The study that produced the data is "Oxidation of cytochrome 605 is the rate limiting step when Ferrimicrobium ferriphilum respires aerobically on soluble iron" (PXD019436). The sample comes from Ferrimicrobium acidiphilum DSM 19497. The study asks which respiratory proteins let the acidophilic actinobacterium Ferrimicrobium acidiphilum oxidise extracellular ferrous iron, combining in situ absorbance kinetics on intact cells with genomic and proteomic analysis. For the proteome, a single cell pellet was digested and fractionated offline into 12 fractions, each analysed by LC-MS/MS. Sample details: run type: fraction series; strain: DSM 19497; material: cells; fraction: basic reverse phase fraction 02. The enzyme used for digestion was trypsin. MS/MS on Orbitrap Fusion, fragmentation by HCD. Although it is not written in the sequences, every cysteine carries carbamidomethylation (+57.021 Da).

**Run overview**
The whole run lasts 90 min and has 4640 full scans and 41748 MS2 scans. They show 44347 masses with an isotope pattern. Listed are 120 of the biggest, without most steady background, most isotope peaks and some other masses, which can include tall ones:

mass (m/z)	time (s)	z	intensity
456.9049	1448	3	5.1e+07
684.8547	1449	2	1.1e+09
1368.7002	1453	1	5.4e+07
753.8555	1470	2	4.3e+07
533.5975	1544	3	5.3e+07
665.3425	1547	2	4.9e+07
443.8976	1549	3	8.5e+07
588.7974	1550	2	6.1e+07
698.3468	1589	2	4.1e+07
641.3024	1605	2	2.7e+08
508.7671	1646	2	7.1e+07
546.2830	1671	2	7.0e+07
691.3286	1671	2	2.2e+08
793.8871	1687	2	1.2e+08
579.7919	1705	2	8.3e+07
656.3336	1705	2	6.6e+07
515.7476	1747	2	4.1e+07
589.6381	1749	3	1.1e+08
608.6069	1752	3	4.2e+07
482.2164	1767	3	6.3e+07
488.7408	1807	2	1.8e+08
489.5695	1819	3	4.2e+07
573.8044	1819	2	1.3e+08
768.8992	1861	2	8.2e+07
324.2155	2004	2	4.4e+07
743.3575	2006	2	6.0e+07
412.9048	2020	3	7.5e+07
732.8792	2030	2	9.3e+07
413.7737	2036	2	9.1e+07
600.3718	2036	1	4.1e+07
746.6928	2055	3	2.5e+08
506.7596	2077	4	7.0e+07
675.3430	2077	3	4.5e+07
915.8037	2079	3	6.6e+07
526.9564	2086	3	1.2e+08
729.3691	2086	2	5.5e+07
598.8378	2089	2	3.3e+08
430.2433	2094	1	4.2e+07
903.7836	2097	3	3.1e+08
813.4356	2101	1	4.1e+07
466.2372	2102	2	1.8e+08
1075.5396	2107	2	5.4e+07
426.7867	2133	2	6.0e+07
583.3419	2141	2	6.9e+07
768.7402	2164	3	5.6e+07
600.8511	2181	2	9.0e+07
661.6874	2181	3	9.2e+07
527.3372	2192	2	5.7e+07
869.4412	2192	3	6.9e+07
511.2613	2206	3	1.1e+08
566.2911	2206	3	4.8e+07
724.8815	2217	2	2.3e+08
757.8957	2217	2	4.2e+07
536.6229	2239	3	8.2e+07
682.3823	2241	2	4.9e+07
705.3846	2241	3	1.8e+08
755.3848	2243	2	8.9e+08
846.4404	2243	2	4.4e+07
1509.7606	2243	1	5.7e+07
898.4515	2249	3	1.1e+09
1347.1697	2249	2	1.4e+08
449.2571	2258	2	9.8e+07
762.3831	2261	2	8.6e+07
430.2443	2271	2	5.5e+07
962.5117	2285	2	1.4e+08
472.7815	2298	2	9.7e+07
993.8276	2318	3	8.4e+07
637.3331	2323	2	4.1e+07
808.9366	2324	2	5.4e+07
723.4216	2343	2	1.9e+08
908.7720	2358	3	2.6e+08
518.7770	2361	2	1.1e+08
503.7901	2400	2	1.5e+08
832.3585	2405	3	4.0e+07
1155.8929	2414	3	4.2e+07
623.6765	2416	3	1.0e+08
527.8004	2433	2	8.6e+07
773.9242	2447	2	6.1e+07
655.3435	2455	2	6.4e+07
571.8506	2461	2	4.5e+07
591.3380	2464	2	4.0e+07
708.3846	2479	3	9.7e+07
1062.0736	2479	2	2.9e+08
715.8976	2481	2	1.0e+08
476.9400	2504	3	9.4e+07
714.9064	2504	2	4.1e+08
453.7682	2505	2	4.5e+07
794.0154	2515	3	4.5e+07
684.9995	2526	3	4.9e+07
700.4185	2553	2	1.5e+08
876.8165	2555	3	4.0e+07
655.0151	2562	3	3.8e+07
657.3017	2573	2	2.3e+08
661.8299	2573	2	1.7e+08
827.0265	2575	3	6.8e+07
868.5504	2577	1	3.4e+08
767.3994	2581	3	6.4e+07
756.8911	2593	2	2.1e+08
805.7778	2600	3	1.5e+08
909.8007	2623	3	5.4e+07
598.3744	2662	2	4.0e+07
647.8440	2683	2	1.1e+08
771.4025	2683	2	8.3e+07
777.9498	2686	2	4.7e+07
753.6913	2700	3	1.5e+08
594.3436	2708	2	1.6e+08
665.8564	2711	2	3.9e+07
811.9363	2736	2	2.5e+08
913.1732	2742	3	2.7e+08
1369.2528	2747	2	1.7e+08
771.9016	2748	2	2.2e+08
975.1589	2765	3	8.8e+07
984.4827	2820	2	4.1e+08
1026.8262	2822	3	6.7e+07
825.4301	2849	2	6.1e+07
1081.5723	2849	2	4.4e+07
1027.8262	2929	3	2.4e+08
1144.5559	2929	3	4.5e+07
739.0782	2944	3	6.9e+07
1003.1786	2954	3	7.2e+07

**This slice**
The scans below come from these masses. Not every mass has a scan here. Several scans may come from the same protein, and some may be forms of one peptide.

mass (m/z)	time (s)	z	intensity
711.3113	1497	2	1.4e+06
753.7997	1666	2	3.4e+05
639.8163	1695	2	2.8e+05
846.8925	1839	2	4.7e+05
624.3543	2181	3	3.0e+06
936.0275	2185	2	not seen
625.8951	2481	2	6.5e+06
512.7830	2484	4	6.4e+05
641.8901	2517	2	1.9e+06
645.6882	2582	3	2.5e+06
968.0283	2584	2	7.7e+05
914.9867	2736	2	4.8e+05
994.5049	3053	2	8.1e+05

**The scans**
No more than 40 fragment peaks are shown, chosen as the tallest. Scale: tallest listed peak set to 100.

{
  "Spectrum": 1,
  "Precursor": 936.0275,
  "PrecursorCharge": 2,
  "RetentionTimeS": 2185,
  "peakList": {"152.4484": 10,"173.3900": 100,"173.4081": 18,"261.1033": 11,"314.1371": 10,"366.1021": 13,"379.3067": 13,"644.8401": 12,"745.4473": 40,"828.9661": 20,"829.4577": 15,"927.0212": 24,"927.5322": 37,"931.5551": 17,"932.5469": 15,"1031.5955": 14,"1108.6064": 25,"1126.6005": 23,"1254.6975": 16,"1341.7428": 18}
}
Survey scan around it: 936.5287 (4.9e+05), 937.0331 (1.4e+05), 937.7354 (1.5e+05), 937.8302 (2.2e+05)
Annotated peaks: 745.4473 = y7; 931.5551 = y9; 1254.6975 = y12; 1341.7428 = y13; 828.9661 = y16++; 1126.6005 = b11; 1108.6064 = b11-H2O; 927.0212 = precursor-H2O++; 927.5322 = precursor-NH3++
Rank 1: TITLTSHSVSVPLTLSSK
Chance of being right: 0.90
Protein: Uncharacterized protein (FEAC_18150, A0A0D8FT46)

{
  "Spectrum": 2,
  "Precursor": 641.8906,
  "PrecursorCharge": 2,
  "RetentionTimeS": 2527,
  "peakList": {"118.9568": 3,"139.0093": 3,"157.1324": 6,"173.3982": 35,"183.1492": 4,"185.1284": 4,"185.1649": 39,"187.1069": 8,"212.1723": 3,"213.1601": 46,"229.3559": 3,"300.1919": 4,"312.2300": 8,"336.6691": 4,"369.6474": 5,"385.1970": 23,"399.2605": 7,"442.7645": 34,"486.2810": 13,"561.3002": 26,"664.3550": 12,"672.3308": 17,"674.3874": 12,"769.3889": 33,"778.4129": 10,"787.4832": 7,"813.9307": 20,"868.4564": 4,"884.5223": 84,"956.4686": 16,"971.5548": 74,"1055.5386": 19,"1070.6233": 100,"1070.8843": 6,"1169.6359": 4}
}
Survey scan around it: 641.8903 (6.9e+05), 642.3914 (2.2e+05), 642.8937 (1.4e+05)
Annotated peaks: 561.3002 = y5; 674.3874 = y6; 884.5223 = y8; 442.7645 = y8++; 971.5548 = y9; 486.2810 = y9++; 1070.6233 = y10; 213.1601 = b2; 312.2300 = b3; 399.2605 = b4; 185.1649 = a2; 187.1069 = internal-VS
Rank 1: LVVSPLIGLESR
Chance of being right: 0.90
Protein: Uncharacterized protein (FEAC_18150, A0A0D8FT46)

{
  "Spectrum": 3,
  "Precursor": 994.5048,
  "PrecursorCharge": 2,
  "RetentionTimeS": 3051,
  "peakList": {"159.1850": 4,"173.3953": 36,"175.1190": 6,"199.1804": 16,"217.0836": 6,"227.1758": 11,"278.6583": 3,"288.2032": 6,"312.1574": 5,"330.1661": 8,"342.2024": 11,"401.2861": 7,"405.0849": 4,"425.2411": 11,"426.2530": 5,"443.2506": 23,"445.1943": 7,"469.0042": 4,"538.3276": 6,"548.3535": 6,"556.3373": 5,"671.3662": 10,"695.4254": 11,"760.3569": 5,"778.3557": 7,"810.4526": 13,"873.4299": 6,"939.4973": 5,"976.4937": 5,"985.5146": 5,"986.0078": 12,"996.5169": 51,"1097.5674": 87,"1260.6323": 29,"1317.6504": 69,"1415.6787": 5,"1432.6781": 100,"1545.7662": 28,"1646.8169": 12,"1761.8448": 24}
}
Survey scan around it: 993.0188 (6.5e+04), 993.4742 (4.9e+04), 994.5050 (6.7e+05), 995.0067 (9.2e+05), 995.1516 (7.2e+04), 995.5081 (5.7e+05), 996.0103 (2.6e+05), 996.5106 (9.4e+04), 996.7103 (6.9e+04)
Annotated peaks: 175.1190 = y1; 288.2032 = y2; 401.2861 = y3; 548.3535 = y4; 695.4254 = y5; 810.4526 = y6; 939.4973 = y7; 996.5169 = y8; 1097.5674 = y9; 1260.6323 = y10; 1317.6504 = y11; 1432.6781 = y12; 1545.7662 = y13; 1646.8169 = y14; 1761.8448 = y15; 227.1758 = b2; 342.2024 = b3; 443.2506 = b4; 556.3373 = b5; 671.3662 = b6; 425.2411 = b4-H2O; 538.3276 = b5-H2O; 873.4299 = b8-H2O; 199.1804 = a2; 985.5146 = precursor-H2O++; 217.0836 = internal-DT; 312.1574 = internal-IDT-H2O; 330.1661 = internal-IDT; 445.1943 = internal-DTLD; 986.0078 = precursor-H2O++ iso1
Rank 1: LIDTLDGYTGEDFFLLR
Chance of being right: 0.99
Protein: biotin--[biotin carboxyl-carrier protein] ligase (birA, A0A0D8FXV8)

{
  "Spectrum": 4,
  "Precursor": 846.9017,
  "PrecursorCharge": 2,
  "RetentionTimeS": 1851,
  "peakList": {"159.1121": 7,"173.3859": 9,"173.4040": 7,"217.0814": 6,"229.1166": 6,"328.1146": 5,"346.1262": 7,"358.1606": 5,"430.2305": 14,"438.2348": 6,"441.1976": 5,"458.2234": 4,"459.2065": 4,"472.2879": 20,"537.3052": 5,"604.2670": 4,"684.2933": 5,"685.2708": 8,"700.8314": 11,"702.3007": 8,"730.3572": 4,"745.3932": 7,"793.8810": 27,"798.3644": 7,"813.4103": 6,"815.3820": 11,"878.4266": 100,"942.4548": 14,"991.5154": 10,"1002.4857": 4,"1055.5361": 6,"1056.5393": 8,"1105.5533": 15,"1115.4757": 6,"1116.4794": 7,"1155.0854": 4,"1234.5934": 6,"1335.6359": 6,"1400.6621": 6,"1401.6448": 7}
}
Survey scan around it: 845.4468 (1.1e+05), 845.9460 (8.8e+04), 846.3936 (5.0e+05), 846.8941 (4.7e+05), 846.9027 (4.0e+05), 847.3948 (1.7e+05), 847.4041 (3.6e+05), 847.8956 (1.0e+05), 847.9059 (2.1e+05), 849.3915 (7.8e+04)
Annotated peaks: 438.2348 = y3; 537.3052 = y4; 878.4266 = y7; 991.5154 = y8; 1105.5533 = y9; 1234.5934 = y10; 1335.6359 = y11; 229.1166 = b2; 358.1606 = b3; 459.2065 = b4; 702.3007 = b6; 815.3820 = b7; 441.1976 = b4-H2O; 684.2933 = b6-H2O; 685.2708 = b6-NH3; 798.3644 = b7-NH3; 328.1146 = internal-DET-H2O; 346.1262 = internal-DET; 458.2234 = internal-TENI
Rank 1: IDETENIPEDVYQK
Chance of being right: 0.99
Protein: Acyl-CoA dehydrogenase (mmgC6, A0A0D8FQM2)

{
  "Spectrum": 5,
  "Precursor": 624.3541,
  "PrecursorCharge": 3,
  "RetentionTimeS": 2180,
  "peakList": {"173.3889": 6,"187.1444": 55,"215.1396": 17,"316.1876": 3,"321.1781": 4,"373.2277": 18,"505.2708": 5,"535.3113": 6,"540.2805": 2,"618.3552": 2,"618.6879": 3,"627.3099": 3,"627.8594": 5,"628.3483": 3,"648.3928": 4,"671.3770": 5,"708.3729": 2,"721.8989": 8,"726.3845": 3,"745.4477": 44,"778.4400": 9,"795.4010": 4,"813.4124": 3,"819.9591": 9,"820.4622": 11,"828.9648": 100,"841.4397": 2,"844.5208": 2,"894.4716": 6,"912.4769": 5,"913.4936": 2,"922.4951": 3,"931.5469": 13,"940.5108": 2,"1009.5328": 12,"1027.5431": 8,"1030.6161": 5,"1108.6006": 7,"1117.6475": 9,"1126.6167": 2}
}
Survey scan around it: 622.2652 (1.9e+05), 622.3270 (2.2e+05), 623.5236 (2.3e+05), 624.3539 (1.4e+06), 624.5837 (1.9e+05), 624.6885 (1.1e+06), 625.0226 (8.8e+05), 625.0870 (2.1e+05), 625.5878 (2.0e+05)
The same neutral mass as scan 1, in a different charge state and at about the same time. Shared peaks include scan 1's b11, y7, y9 and y16++.
Annotated peaks: 321.1781 = y3; 535.3113 = y5; 648.3928 = y6; 745.4477 = y7; 373.2277 = y7++; 844.5208 = y8; 931.5469 = y9; 1030.6161 = y10; 1117.6475 = y11; 627.8594 = y12++; 671.3770 = y13++; 721.8989 = y14++; 778.4400 = y15++; 828.9648 = y16++; 215.1396 = b2; 316.1876 = b3; 841.4397 = b8; 940.5108 = b9; 1027.5431 = b10; 1126.6167 = b11; 819.9591 = y16-H2O++; 922.4951 = b9-H2O; 1009.5328 = b10-H2O; 505.2708 = b10-H2O++; 1108.6006 = b11-H2O; 187.1444 = a2; 618.3552 = precursor-H2O+++; 618.6879 = precursor-NH3+++; 820.4622 = y16-H2O++ iso1
Rank 1: TITLTSHSVSVPLTLSSK
Chance of being right: 0.99
Protein: Uncharacterized protein (FEAC_18150, A0A0D8FT46)

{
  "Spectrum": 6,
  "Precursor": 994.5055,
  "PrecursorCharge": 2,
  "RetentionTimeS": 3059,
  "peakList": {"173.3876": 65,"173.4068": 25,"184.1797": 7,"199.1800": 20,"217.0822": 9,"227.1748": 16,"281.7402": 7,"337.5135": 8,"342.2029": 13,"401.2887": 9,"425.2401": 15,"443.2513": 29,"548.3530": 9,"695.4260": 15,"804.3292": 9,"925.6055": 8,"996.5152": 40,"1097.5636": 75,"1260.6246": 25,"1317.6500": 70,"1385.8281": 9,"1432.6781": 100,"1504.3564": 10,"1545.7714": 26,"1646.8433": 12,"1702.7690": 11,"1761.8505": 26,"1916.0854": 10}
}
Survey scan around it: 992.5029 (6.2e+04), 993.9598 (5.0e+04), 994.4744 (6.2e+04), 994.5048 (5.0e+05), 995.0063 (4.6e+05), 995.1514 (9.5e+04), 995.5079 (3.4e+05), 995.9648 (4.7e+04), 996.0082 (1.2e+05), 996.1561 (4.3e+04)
The same precursor as scan 3 and at about the same time. Shared peaks include scan 3's y5, y8, y9, y10, y11, y12, y13 and y15.
Annotated peaks: 401.2887 = y3; 548.3530 = y4; 695.4260 = y5; 996.5152 = y8; 1097.5636 = y9; 1260.6246 = y10; 1317.6500 = y11; 1432.6781 = y12; 1545.7714 = y13; 1761.8505 = y15; 227.1748 = b2; 342.2029 = b3; 443.2513 = b4; 425.2401 = b4-H2O; 199.1800 = a2; 217.0822 = internal-DT
Rank 1: LIDTLDGYTGEDFFLLR
Chance of being right: 0.99
Protein: biotin--[biotin carboxyl-carrier protein] ligase (birA, A0A0D8FXV8)

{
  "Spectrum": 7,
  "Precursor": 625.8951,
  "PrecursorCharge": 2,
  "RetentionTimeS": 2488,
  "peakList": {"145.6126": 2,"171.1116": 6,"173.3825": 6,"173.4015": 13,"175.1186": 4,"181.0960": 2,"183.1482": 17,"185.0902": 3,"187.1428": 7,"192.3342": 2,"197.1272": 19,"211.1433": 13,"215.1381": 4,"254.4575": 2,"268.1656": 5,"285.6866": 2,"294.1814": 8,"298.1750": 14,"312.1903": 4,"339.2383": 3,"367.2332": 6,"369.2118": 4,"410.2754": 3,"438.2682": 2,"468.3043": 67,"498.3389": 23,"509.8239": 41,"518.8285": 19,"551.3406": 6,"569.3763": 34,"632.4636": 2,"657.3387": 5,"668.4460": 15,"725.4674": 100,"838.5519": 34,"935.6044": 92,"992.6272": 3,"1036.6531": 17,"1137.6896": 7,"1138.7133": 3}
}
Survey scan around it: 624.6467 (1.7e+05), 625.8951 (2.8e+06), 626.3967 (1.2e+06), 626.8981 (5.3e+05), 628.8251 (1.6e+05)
Annotated peaks: 175.1186 = y1; 498.3389 = y4; 569.3763 = y5; 668.4460 = y6; 725.4674 = y7; 838.5519 = y8; 935.6044 = y9; 468.3043 = y9++; 1036.6531 = y10; 518.8285 = y10++; 1137.6896 = y11; 215.1381 = b2; 509.8239 = y10-H2O++; 197.1272 = b2-H2O; 298.1750 = b3-H2O; 187.1428 = a2; 171.1116 = internal-LG; 183.1482 = internal-PL-CO; 211.1433 = internal-PL; 268.1656 = internal-PLG; 294.1814 = internal-TPL-H2O; 312.1903 = internal-TPL; 367.2332 = internal-PLGV; 369.2118 = internal-TPLG; 438.2682 = internal-PLGVA
Rank 1: ITTPLGVAPILR
Chance of being right: 0.99
Protein: Uncharacterized protein (FEAC_18150, A0A0D8FT46)

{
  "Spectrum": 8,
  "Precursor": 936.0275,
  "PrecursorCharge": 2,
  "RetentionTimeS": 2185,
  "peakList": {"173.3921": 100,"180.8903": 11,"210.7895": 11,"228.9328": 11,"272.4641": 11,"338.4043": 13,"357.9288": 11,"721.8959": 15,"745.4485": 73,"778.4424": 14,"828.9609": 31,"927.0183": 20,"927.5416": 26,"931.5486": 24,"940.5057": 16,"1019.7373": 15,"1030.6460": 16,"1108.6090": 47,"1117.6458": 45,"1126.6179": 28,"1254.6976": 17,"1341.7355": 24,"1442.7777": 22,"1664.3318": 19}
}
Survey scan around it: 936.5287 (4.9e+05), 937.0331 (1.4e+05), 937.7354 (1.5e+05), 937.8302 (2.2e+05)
Same precursor as scan 1 and at about the same time. Shared peaks include that scan's b11, y7, y9, y12, y13 and y16++.
Annotated peaks: 745.4485 = y7; 931.5486 = y9; 1117.6458 = y11; 1254.6976 = y12; 1341.7355 = y13; 1442.7777 = y14; 721.8959 = y14++; 778.4424 = y15++; 828.9609 = y16++; 940.5057 = b9; 1126.6179 = b11; 1108.6090 = b11-H2O; 927.0183 = precursor-H2O++
Rank 1: TITLTSHSVSVPLTLSSK
Chance of being right: 0.90
Protein: Uncharacterized protein (FEAC_18150, A0A0D8FT46)

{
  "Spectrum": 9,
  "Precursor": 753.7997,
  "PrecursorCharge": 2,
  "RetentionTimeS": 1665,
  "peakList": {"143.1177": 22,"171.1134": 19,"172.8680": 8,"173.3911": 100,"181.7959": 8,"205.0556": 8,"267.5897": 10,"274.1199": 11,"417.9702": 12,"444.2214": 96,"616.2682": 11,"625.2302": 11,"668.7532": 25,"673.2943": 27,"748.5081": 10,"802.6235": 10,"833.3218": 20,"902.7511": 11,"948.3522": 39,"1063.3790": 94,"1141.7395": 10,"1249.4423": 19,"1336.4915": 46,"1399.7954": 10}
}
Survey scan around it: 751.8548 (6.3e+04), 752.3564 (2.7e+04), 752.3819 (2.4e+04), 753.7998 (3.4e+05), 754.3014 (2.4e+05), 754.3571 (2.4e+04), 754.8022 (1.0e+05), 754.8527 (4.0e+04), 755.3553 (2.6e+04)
Annotated peaks: 616.2682 = y6; 673.2943 = y7; 833.3218 = y8; 1249.4423 = y11; 625.2302 = y11++; 1336.4915 = y12; 668.7532 = y12++; 171.1134 = b2; 444.2214 = b4; 948.3522 = b9; 1063.3790 = b10; 143.1177 = a2; 274.1199 = internal-SW
Rank 1: AVSWDDCGGN[Deamidated]PGDR
Chance of being right: 0.98
Protein: Isocitrate dehydrogenase [NADP] (icd2, A0A0D8FUQ2)

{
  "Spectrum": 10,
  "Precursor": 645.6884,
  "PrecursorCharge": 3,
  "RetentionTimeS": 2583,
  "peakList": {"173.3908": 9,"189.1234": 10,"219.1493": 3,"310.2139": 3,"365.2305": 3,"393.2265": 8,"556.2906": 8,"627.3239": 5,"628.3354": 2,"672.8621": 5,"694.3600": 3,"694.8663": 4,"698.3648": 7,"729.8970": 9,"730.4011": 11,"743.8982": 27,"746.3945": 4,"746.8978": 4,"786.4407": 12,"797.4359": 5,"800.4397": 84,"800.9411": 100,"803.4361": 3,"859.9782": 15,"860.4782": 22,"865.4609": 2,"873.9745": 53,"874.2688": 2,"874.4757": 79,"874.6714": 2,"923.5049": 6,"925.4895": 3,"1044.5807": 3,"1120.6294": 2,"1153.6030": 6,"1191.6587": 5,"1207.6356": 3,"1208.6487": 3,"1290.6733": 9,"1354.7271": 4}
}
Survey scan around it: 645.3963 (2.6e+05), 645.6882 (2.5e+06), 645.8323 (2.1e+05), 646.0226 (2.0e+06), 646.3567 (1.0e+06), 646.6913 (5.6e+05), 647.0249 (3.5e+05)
Annotated peaks: 189.1234 = y2; 393.2265 = b4; 556.2906 = b5; 627.3239 = b6; 698.3648 = b7; 797.4359 = b8; 925.4895 = b9; 1153.6030 = b11; 1290.6733 = b12; 694.3600 = b13++; 743.8982 = b14++; 800.4397 = b15++; 873.9745 = b16++; 923.5049 = b17++; 1120.6294 = y10-H2O; 865.4609 = b16-NH3++; 365.2305 = a4; 310.2139 = internal-PVL; 694.8663 = b13++ iso1; 800.9411 = b15++ iso1; 874.4757 = b16++ iso1
Rank 1: AALHYAAVQLDHPVLFVA
Chance of being right: 0.99
Protein: DUF433 domain-containing protein (FEAC_08800, A0A0D8FWG1)

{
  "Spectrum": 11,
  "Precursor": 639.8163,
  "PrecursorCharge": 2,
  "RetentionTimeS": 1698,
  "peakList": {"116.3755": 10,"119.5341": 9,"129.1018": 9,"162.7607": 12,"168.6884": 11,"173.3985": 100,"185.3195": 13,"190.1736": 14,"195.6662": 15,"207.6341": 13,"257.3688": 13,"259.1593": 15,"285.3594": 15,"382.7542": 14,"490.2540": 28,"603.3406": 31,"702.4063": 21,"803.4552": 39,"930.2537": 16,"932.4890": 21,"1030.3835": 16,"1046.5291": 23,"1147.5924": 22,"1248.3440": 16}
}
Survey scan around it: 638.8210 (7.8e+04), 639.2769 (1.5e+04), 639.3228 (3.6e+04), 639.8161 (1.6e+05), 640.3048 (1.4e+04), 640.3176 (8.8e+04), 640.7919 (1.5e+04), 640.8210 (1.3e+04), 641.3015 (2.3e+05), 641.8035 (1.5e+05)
Annotated peaks: 490.2540 = y4; 603.3406 = y5; 702.4063 = y6; 803.4552 = y7; 932.4890 = y8; 1046.5291 = y9; 1147.5924 = y10; 129.1018 = y1-H2O
Rank 1: MTNETVIN[Deamidated]EVK
Chance of being right: 0.95
Protein: 2-isopropylmalate synthase (leuA1, A0A0D8FWY0)

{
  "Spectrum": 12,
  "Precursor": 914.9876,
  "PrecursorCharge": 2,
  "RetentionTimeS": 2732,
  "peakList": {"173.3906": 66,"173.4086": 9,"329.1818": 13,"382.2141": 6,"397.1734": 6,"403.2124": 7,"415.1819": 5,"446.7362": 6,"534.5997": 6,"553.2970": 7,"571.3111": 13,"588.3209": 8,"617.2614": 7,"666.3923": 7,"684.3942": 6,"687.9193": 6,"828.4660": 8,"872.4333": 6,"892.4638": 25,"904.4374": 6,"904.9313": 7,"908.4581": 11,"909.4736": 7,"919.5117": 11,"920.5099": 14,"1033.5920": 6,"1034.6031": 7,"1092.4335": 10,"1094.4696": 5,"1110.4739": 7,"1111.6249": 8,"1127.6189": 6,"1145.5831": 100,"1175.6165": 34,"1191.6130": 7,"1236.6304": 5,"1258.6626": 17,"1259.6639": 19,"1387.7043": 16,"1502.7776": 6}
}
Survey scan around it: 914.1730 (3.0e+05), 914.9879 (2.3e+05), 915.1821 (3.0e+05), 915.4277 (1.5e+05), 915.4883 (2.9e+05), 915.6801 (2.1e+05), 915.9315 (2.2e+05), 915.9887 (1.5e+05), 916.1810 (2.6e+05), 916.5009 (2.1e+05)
Annotated peaks: 403.2124 = y3; 1145.5831 = y11; 1258.6626 = y12; 1387.7043 = y13; 329.1818 = b4; 571.3111 = b6; 684.3942 = b7; 553.2970 = b6-H2O; 1259.6639 = y12 iso1
Rank 1: TGVALELPSGTMGLVMPR
Chance of being right: 0.90
Protein: dUTP diphosphatase (dut, A0A0D8FSH3)

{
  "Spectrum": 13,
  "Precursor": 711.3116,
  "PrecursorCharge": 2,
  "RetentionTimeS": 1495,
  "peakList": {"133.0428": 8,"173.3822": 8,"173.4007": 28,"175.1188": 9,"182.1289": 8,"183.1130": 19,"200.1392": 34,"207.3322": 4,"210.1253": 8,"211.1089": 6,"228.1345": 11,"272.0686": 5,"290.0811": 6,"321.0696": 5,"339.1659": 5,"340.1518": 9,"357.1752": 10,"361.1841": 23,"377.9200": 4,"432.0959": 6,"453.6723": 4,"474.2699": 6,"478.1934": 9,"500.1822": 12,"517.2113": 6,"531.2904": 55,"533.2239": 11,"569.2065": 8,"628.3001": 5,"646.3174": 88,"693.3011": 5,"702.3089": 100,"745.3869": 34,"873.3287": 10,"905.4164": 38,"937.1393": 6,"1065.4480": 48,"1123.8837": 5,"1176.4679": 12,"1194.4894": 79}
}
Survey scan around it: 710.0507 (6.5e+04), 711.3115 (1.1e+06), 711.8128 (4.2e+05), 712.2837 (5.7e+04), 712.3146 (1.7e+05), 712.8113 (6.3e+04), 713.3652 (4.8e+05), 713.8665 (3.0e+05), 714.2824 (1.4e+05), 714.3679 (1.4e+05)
Annotated peaks: 175.1188 = y1; 361.1841 = y3; 474.2699 = y4; 531.2904 = y5; 646.3174 = y6; 745.3869 = y7; 905.4164 = y8; 1065.4480 = y9; 533.2239 = y9++; 1194.4894 = y10; 228.1345 = b2; 357.1752 = b3; 517.2113 = b4; 628.3001 = y6-H2O; 210.1253 = b2-H2O; 211.1089 = b2-NH3; 339.1659 = b3-H2O; 340.1518 = b3-NH3; 500.1822 = b4-NH3; 873.3287 = b7-H2O; 200.1392 = a2; 702.3089 = precursor-H2O++; 272.0686 = internal-EC-H2O; 290.0811 = internal-EC; 321.0696 = internal-CC; 133.0428 = Imm-C(cam)
Rank 1: QVECCVN[Deamidated]GIGER
Chance of being right: 0.99
Protein: 2-isopropylmalate synthase (leuA1, A0A0D8FWY0)

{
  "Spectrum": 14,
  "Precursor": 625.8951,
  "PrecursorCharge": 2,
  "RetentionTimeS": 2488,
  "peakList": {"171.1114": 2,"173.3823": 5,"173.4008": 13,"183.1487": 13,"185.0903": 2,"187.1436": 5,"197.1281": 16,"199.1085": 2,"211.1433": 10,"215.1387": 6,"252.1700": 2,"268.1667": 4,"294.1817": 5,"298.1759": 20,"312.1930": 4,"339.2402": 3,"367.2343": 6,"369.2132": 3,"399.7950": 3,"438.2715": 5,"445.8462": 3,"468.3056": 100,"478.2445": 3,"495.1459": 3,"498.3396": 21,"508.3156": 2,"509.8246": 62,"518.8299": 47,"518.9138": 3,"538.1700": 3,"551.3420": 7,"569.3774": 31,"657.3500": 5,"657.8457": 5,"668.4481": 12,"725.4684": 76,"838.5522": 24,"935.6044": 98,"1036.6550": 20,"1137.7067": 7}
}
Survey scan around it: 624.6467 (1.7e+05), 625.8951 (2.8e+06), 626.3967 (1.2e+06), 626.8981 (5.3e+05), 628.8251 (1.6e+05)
The same precursor as scan 7 and at about the same time. The peaks in common include scan 7's y6, y7, y8, y9, y9++, y10, y10++ and y11.
Annotated peaks: 498.3396 = y4; 569.3774 = y5; 668.4481 = y6; 725.4684 = y7; 838.5522 = y8; 935.6044 = y9; 468.3056 = y9++; 1036.6550 = y10; 518.8299 = y10++; 1137.7067 = y11; 215.1387 = b2; 509.8246 = y10-H2O++; 197.1281 = b2-H2O; 298.1759 = b3-H2O; 508.3156 = b5-H2O; 187.1436 = a2; 171.1114 = internal-LG; 183.1487 = internal-PL-CO; 199.1085 = internal-TP; 211.1433 = internal-PL; 268.1667 = internal-PLG; 294.1817 = internal-TPL-H2O; 312.1930 = internal-TPL; 367.2343 = internal-PLGV; 369.2132 = internal-TPLG; 438.2715 = internal-PLGVA
Rank 1: ITTPLGVAPILR
Chance of being right: 0.99
Protein: Uncharacterized protein (FEAC_18150, A0A0D8FT46)

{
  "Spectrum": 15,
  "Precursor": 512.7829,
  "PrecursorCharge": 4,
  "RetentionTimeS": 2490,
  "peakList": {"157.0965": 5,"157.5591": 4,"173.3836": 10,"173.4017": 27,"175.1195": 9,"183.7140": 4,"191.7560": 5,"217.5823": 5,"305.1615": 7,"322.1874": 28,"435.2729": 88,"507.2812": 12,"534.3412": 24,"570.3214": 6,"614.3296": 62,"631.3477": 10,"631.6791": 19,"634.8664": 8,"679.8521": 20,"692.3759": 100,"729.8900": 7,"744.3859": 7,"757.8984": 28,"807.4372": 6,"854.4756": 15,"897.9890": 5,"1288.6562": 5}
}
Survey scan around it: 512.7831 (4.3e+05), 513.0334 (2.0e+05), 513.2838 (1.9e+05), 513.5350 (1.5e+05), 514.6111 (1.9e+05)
Annotated peaks: 175.1195 = y1; 322.1874 = y2; 435.2729 = y3; 534.3412 = y4; 854.4756 = y14++; 897.9890 = y15++; 631.3477 = y16+++; 157.0965 = b2; 634.8664 = b12++; 692.3759 = b13++; 757.8984 = b14++; 807.4372 = b15++; 305.1615 = y2-NH3; 631.6791 = y16+++ iso1
Rank 1: GVPSPVRHPELVDMVIFR
Chance of being right: 0.99
Protein: Isocitrate dehydrogenase [NADP] (icd2, A0A0D8FUQ2)

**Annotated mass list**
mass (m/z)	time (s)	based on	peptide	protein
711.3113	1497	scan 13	QVECCVN[Deamidated]GIGER	leuA1
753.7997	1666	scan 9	AVSWDDCGGN[Deamidated]PGDR	icd2
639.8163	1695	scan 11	MTNETVIN[Deamidated]EVK	leuA1
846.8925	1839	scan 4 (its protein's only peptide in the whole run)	IDETENIPEDVYQK	mmgC6 (rests on one peptide)
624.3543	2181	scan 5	TITLTSHSVSVPLTLSSK	Uncharacterized protein (A0A0D8FT46)
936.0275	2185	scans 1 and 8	TITLTSHSVSVPLTLSSK	Uncharacterized protein (A0A0D8FT46)
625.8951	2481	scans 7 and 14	ITTPLGVAPILR	Uncharacterized protein (A0A0D8FT46)
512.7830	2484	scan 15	GVPSPVRHPELVDMVIFR	icd2
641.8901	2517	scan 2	LVVSPLIGLESR	Uncharacterized protein (A0A0D8FT46)
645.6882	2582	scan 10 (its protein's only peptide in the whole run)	AALHYAAVQLDHPVLFVA	DUF433 domain-containing protein (A0A0D8FWG1) (rests on one peptide)
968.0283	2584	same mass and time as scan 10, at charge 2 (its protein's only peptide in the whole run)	AALHYAAVQLDHPVLFVA	DUF433 domain-containing protein (A0A0D8FWG1) (rests on one peptide)
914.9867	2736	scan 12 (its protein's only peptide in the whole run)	TGVALELPSGTMGLVMPR	dut (rests on one peptide)
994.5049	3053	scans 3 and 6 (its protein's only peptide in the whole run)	LIDTLDGYTGEDFFLLR	birA (rests on one peptide)

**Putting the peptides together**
- Scans 1, 2, 5, 7, 8 and 14: 3 peptides of Uncharacterized protein (FEAC_18150, A0A0D8FT46). These scans cover residues 158-169, 238-249 and 487-504 of its 609 residues.
- Scans 9 and 15: 2 peptides of Isocitrate dehydrogenase [NADP] (icd2, A0A0D8FUQ2). These scans cover residues 123-140 and 241-254 of its 398 residues.
- Scans 11 and 13: 2 peptides of 2-isopropylmalate synthase (leuA1, A0A0D8FWY0). These scans cover residues 113-123 and 222-233 of its 511 residues.